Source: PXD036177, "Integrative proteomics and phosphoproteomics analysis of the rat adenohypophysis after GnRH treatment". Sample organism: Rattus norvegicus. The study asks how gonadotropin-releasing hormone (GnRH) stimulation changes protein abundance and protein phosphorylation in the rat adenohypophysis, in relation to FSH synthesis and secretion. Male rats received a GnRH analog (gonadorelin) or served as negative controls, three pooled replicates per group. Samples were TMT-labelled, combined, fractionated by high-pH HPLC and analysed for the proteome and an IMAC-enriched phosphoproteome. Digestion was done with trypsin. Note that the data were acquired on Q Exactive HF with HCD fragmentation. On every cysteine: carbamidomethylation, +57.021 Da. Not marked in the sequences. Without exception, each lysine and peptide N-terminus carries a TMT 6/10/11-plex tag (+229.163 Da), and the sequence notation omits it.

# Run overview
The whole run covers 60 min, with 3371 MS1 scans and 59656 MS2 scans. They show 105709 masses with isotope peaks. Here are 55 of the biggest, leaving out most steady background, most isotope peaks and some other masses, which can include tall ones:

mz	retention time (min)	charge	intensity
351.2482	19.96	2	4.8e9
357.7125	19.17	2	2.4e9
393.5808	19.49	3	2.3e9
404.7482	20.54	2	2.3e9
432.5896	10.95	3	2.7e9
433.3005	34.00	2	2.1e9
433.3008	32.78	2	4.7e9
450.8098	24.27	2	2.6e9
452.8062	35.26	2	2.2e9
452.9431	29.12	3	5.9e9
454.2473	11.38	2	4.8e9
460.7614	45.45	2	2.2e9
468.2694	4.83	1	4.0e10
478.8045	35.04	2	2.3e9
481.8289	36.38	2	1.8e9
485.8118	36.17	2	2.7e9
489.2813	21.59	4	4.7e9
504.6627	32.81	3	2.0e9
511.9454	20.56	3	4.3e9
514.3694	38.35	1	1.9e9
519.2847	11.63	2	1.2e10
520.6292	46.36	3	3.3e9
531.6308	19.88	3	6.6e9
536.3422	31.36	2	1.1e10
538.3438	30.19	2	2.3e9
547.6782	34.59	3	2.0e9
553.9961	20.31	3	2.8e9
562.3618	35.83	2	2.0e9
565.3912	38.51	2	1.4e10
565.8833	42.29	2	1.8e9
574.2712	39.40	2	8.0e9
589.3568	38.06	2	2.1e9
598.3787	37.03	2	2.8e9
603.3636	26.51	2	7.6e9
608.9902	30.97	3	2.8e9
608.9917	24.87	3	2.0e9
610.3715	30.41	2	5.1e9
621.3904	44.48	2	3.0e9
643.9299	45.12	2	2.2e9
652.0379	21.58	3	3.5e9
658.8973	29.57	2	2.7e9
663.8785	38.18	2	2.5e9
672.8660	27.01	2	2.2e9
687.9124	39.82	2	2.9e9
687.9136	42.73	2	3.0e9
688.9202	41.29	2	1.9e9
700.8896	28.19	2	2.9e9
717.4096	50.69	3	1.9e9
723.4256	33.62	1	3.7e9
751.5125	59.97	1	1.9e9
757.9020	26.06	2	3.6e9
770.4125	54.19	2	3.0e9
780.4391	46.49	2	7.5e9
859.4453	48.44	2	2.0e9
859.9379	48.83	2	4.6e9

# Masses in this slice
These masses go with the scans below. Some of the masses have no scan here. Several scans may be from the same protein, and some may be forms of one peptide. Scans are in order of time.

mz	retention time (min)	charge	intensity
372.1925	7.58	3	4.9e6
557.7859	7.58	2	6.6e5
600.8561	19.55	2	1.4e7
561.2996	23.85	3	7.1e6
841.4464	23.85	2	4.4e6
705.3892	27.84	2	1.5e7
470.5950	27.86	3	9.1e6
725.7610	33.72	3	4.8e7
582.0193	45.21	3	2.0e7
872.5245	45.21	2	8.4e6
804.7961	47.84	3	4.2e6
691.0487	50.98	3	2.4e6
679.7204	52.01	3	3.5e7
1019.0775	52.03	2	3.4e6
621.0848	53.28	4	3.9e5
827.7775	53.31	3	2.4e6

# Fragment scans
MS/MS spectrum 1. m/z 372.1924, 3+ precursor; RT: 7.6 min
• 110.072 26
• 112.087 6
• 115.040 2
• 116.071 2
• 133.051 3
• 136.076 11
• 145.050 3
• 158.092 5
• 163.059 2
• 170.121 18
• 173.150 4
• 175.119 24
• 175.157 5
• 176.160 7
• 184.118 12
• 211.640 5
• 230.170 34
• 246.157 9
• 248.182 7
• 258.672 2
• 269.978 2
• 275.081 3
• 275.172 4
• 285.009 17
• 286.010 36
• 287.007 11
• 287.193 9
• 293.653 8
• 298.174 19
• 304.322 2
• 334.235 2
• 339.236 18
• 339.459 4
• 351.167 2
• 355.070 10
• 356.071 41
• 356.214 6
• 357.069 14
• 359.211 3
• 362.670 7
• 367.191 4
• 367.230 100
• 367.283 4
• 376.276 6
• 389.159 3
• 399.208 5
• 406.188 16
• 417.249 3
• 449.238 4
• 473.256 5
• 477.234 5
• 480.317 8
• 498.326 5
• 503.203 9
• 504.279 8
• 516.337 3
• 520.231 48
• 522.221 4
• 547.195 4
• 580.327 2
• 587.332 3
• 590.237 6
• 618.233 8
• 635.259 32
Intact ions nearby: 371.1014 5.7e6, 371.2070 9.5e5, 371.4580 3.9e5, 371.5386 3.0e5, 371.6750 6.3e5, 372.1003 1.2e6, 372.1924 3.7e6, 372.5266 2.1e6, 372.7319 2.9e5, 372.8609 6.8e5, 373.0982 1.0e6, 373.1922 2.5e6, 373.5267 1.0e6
Fragment assignments: imm(H) 110.072; imm(R-NH3) 112.087; y1-NH3+ 158.092; y1+ 175.119; b1++ 184.118; tag ion 230.170; y2+ 246.157; internal NC 275.081; b3++ 298.174; a1+ 339.236; b1+ 367.230; y3-NH3+ 389.159; y3+ 406.188; b2+ 480.317; y4-NH3+ 503.203; y4+ 520.231; y5-NH3+ 618.233; y5+ 635.259
Peptide candidates:
1. HIN[Deamidated]NCAR	99%

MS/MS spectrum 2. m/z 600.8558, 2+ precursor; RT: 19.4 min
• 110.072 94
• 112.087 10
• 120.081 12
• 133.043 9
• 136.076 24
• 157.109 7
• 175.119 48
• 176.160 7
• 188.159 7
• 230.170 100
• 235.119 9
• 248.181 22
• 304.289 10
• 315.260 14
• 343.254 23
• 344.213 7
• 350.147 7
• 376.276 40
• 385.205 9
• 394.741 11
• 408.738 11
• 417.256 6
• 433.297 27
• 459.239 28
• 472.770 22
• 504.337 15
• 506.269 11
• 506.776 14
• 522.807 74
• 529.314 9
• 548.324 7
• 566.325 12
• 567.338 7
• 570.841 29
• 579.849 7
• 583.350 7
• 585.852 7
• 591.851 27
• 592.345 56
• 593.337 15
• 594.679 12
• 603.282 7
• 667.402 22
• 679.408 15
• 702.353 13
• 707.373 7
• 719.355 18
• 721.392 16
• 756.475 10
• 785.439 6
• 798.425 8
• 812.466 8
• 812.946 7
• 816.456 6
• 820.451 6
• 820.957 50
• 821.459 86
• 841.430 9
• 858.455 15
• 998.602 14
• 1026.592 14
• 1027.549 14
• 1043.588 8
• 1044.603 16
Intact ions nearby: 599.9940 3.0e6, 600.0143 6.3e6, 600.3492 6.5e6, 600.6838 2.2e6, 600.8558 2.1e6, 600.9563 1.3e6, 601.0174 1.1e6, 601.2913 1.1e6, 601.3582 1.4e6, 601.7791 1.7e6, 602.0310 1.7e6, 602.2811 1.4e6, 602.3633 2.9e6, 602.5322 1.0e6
Fragment assignments: -
Peptide candidates: none found

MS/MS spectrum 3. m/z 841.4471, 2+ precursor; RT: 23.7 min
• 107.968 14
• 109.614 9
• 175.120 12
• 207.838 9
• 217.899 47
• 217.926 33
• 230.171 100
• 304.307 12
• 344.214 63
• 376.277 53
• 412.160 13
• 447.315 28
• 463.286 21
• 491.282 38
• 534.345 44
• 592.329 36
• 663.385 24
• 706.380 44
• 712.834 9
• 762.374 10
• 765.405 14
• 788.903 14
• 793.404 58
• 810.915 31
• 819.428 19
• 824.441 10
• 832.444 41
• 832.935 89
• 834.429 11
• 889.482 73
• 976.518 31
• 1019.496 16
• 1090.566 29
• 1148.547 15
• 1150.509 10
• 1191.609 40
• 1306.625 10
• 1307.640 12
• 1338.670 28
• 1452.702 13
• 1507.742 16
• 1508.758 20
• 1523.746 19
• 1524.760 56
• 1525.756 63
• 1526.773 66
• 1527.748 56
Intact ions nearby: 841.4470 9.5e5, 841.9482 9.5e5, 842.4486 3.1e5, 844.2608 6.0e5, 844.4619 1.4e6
Fragment assignments: tag ion 230.171; b1+ 344.214; y1+ 376.277; y2+ 447.315; a2+ 463.286; b2+ 491.282; y3+ 534.345; b3+ 592.329; y4+ 663.385; b4+ 706.380; b5+ 793.404; precursor-H2O++ 832.444; precursor-NH3++ 832.935; y6+ 889.482; y7+ 976.518; b7+ 1019.496; y8+ 1090.566; b8+ 1148.547; y9+ 1191.609; b10+ 1306.625; y10+ 1338.670
Peptide candidates:
1. NFTNSPEESAK	99%

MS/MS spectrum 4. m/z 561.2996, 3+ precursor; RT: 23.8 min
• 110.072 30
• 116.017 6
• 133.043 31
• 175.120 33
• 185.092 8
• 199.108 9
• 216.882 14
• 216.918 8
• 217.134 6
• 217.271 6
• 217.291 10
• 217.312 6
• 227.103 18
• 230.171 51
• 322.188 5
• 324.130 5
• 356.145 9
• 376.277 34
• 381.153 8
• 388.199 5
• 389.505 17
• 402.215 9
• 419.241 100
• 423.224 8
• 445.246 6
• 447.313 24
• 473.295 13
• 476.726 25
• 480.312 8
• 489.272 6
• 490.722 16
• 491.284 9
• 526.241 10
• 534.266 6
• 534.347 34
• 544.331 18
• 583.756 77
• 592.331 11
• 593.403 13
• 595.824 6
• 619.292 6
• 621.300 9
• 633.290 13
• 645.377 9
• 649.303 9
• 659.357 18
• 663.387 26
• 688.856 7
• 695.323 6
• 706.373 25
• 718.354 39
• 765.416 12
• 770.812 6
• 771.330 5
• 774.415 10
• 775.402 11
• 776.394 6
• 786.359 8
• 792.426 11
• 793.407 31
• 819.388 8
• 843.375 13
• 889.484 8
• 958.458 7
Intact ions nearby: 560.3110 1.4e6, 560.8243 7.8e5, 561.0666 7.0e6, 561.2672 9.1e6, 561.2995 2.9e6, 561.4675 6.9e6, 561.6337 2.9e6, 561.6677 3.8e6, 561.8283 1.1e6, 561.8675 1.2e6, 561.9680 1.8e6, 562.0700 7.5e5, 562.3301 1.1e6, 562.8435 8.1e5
The same neutral mass as scan 3, in a different charge state and at about the same time. Shared peaks include that scan's b3+, b4+, b5+, y1+, y2+, y3+, y4+ and y6+.
Fragment assignments: tag ion 230.171; internal PEE 356.145; y1+ 376.277; y6++ 445.246; y2+ 447.313; b2+ 491.284; y3+ 534.347; b3+ 592.331; y4-H2O+ 645.377; y4+ 663.387; b4+ 706.373; y5-H2O+ 774.415; b5-H2O+ 775.402; y5+ 792.426; b5+ 793.407; y6+ 889.484
Peptide candidates:
1. NFTNSPEESAK	99%
Probable co-eluting peptide: CVCHGHADVCDAKDPSDPFR (5+, m/z 561.07): y1+ 175.120; y2+ 322.188; y3+ 419.241; b2+ 489.272; y4+ 534.266; y5+ 621.300; b3+ 649.303; y6+ 718.354; b4+ 786.359

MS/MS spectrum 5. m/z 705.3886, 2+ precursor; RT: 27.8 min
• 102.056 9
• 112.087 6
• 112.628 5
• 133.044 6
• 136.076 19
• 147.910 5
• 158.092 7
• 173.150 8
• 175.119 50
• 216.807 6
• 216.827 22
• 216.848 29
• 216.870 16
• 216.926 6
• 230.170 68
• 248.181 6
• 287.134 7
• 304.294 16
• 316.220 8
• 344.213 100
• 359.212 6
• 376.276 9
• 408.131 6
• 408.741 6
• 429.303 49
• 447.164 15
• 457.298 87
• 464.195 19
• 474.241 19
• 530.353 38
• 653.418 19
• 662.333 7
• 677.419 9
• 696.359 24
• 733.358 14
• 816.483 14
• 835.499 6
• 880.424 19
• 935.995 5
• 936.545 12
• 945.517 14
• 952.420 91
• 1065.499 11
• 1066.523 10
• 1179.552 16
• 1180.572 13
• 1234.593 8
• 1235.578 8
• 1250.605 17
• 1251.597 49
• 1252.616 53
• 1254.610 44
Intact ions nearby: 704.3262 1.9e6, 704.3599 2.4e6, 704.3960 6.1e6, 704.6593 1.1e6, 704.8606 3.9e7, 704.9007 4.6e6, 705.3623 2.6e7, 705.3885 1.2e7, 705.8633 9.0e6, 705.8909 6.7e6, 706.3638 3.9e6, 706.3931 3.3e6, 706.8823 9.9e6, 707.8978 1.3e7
Fragment assignments: imm(E) 102.056; tag ion 230.170; b1+ 359.212; y1+ 376.276; b2+ 474.241; y3+ 530.353; y4+ 677.419; b5+ 733.358; y6+ 835.499; b6+ 880.424; y7+ 936.545
Peptide candidates:
1. EDTSAFPGK	90%
Probable co-eluting peptide: NIPVYECER (2+, m/z 704.86): y1+ 175.119; b2+ 457.298; y3+ 464.195; b4+ 653.418; b5+ 816.483; y7+ 952.420; y8+ 1065.499; b8+ 1234.593

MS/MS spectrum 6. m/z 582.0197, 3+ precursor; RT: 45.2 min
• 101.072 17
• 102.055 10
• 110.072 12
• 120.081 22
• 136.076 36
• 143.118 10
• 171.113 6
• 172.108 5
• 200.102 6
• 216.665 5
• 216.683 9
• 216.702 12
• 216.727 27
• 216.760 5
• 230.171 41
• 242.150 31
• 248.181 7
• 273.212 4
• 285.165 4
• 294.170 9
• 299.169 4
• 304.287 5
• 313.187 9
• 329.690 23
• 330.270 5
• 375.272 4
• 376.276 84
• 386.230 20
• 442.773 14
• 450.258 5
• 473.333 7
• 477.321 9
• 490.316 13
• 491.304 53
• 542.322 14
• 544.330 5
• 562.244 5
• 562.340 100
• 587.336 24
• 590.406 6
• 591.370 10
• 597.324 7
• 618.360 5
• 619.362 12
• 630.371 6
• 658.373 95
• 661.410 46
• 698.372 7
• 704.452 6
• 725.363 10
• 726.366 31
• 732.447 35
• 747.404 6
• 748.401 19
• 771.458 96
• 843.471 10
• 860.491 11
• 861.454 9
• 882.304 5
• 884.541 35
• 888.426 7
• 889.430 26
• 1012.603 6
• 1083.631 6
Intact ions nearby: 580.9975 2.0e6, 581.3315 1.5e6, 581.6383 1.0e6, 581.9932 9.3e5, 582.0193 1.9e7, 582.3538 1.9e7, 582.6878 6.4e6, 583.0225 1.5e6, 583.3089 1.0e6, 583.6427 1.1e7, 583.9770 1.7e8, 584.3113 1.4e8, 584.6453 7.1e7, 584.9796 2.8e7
Fragment assignments: imm(Q) 101.072; internal AV-CO 143.118; internal AV 171.113; internal QA-CO 172.108; internal QA 200.102; tag ion 230.171; internal LQ 242.150; internal QAV 299.169; internal QAI 313.187; y1+ 376.276; y2+ 491.304; y3-H2O+ 544.330; y3+ 562.340; b3+ 587.336; b4+ 658.373; y4+ 661.410; y5+ 732.447; b5+ 771.458; y6-NH3+ 843.471; b6+ 884.541; b7+ 1012.603; b8+ 1083.631
Peptide candidates:
1. QTQAILQAVADK	99%

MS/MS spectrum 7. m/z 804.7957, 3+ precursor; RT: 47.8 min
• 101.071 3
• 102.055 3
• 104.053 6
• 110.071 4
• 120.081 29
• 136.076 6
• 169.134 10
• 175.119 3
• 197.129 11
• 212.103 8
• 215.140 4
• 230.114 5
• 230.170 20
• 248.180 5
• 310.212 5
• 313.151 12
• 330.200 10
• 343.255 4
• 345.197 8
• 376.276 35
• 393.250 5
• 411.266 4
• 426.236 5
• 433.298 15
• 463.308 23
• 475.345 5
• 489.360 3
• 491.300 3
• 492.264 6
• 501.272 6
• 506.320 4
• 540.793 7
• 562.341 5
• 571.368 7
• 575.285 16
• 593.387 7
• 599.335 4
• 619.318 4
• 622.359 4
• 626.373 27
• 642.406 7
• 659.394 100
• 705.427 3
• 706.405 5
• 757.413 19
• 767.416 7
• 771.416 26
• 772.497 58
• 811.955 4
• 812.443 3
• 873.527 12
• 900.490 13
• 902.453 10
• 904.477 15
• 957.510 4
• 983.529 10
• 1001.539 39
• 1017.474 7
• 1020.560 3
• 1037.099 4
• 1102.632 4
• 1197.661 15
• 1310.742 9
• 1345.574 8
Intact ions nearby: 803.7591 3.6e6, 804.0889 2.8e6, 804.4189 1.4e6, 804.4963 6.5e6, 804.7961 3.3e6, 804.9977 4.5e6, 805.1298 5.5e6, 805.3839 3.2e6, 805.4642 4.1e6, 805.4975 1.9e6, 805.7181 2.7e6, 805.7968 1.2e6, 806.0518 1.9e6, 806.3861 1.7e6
Fragment assignments: imm(Q) 101.071; imm(E) 102.055; tag ion 230.170; internal PVL 310.212; y4++ 330.200; b1+ 345.197; y1+ 376.276; y2+ 433.298; y3+ 562.341; b3+ 571.368; b4+ 642.406; y4+ 659.394; y6+ 873.527; b6+ 900.490; b7-H2O+ 983.529; b7+ 1001.539; y8+ 1102.632; b9+ 1197.661; b10+ 1310.742
Peptide candidates:
1. DIIAEETPVLTQTLPEGK	99%

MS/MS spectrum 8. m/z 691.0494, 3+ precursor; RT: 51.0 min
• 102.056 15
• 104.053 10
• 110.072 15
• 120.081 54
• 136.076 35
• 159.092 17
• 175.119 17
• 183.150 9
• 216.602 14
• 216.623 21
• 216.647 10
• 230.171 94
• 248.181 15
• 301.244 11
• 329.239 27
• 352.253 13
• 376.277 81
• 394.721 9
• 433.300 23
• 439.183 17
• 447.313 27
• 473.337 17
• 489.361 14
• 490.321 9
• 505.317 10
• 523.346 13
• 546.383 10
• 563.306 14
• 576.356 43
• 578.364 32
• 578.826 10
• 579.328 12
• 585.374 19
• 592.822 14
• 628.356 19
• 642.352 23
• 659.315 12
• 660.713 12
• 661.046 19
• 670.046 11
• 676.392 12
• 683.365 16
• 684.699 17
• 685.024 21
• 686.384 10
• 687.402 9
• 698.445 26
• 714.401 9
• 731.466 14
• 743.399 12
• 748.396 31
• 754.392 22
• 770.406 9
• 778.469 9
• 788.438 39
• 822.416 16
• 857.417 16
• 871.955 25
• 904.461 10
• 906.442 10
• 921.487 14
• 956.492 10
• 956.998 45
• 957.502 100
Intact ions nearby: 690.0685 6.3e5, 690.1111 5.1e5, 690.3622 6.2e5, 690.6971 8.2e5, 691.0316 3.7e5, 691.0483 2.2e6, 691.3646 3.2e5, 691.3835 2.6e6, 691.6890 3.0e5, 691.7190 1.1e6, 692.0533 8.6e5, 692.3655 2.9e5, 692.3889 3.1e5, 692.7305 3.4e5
Fragment assignments: -
Peptide candidates: unidentified

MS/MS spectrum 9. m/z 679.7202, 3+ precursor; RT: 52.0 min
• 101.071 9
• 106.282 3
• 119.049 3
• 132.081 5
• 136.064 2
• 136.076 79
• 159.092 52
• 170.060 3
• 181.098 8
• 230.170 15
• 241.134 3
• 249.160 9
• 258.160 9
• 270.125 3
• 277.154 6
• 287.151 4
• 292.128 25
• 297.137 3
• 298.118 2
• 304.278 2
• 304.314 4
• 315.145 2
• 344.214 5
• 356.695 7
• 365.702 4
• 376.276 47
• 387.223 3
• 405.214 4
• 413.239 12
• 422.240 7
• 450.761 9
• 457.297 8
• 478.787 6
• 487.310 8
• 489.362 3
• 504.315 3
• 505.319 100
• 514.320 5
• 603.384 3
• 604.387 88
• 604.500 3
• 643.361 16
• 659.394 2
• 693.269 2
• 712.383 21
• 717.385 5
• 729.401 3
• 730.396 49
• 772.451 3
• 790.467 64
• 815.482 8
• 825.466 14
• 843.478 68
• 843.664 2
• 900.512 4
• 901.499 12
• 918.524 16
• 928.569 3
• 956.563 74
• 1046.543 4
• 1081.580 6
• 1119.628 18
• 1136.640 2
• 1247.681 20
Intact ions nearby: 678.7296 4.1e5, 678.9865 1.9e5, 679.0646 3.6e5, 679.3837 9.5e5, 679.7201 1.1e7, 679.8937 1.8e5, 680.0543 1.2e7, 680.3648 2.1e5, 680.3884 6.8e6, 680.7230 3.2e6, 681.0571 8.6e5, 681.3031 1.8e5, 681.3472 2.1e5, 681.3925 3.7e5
Fragment assignments: imm(Q) 101.071; imm(Y) 136.076; imm(W) 159.092; tag ion 230.170; internal LY-CO 249.160; internal LY 277.154; internal QW-CO 287.151; internal YQ 292.128; internal QW 315.145; b1+ 344.214; y1+ 376.276; y4-NH3++ 387.223; internal LYQ 405.214; y5-H2O++ 450.761; b2+ 457.297; y2-H2O+ 487.310; y2+ 505.319; b3+ 514.320; y3+ 604.387; b4+ 643.361; b5-H2O+ 712.383; b5+ 730.396; y4-H2O+ 772.451; y4+ 790.467; a6+ 815.482; b6-H2O+ 825.466; b6+ 843.478; y5-H2O+ 900.512; y5-NH3+ 901.499; y5+ 918.524; a7+ 928.569; b7+ 956.563; y6+ 1081.580; b8+ 1119.628; b9+ 1247.681
Peptide candidates:
1. NIGESILYQWVEK	99%

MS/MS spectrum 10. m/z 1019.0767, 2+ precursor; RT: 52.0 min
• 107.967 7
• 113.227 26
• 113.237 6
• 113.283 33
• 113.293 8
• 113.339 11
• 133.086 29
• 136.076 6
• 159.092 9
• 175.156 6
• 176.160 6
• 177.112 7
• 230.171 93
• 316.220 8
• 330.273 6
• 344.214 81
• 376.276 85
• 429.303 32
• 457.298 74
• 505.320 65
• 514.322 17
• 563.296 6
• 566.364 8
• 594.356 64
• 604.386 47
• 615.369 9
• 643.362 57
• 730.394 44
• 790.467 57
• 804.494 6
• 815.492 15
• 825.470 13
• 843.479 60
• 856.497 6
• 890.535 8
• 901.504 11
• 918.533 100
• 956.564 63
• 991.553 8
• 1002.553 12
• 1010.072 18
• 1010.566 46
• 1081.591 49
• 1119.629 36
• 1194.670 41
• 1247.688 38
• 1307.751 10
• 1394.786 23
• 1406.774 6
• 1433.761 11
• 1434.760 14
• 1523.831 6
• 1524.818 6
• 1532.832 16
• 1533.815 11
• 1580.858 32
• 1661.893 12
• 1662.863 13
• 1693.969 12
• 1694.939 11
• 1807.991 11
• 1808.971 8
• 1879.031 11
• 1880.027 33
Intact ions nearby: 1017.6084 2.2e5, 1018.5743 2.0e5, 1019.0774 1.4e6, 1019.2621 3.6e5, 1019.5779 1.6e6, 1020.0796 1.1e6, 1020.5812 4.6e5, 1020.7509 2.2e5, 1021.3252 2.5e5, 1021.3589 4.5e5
Same neutral mass as scan 9, at another charge and at about the same time. Recurring here: scan 9's b8+, b9+, y1+, y2+, y3+, y4+, y5+ and y6+.
Fragment assignments: imm(Y) 136.076; imm(W) 159.092; tag ion 230.171; a1+ 316.220; b1+ 344.214; y1+ 376.276; a2+ 429.303; b2+ 457.298; y2+ 505.320; b3+ 514.322; y3+ 604.386; a4+ 615.369; b4+ 643.362; b5+ 730.394; y4+ 790.467; b6-H2O+ 825.470; b6+ 843.479; y5-NH3+ 901.504; y5+ 918.533; b7+ 956.564; precursor-H2O++ 1010.072; precursor-NH3++ 1010.566; y6+ 1081.591; b8+ 1119.629; y7+ 1194.670; b9+ 1247.688; y8+ 1307.751; y9+ 1394.786; b10+ 1433.761; b10+ 13C 1434.760; y10+ 1523.831; b11+ 1532.832; y11+ 1580.858
Peptide candidates:
1. NIGESILYQWVEK	99%

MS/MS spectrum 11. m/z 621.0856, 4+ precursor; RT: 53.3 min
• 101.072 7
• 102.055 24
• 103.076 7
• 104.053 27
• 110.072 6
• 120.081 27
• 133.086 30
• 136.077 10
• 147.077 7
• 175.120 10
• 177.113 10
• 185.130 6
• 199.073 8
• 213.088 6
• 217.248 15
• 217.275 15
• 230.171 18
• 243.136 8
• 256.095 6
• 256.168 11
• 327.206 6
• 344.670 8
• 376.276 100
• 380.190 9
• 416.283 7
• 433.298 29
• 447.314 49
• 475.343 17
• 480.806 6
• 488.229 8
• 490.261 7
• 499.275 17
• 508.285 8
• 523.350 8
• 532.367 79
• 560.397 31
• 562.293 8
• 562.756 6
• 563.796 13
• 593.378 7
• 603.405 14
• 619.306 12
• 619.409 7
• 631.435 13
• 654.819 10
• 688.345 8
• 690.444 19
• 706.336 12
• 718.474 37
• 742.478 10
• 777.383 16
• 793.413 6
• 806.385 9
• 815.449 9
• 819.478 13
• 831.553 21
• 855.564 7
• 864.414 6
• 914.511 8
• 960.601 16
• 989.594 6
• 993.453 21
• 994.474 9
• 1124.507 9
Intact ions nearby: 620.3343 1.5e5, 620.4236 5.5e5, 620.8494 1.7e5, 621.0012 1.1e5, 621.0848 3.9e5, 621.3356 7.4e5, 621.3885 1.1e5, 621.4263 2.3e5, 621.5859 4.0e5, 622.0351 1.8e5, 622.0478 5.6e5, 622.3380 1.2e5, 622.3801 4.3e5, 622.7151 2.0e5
Fragment assignments: imm(E) 102.055; imm(M) 104.053; tag ion 230.171; internal LAA 256.168; internal AALA 327.206; y1+ 376.276; y2+ 475.343; y3+ 532.367; b4+ 562.293; y4+ 603.405; b5+ 619.306; y5+ 690.444; b6+ 706.336; b7+ 777.383; y6+ 819.478; b8+ 864.414; y8+ 989.594; b9+ 993.453; b10+ 1124.507
Peptide candidates:
1. SGGMGSASEMLAALAVESAGVK	99%
Probable co-eluting peptide: LLYVLEADSAIAK (3+, m/z 622.05): y2+ 447.314; y3+ 560.397; y4+ 631.435; b4+ 718.474; b5+ 831.553; b6+ 960.601

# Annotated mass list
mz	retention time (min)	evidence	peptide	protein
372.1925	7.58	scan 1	HIN[Deamidated]NCAR	Impact
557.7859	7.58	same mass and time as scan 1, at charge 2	HIN[Deamidated]NCAR	Impact
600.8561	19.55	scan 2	not assigned	-
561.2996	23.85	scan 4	NFTNSPEESAK	Impact
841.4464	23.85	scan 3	NFTNSPEESAK	Impact
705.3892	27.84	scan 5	EDTSAFPGK	Fhip2a
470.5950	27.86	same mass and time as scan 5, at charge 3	EDTSAFPGK	Fhip2a
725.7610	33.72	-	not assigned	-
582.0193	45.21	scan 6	QTQAILQAVADK	Akap12
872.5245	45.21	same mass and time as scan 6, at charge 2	QTQAILQAVADK	Akap12
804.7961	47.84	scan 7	DIIAEETPVLTQTLPEGK	Akap12
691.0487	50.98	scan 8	not assigned	-
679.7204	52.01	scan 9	NIGESILYQWVEK	Impact
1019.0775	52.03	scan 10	NIGESILYQWVEK	Impact
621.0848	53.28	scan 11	SGGMGSASEMLAALAVESAGVK	Akap12
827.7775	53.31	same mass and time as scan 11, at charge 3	SGGMGSASEMLAALAVESAGVK	Akap12

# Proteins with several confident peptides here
- Scans 1, 3, 4, 9 and 10: 3 peptides of Protein IMPACT (Impact, Q5GFD9). These scans cover residues 96-108, 278-284 and 291-301 of its 317 residues.
- Scans 6, 7 and 11: 3 peptides of A-kinase anchor protein 12 (Akap12, Q5QD51). These scans cover residues 920-937, 1017-1028 and 1575-1596 of its 1687 residues.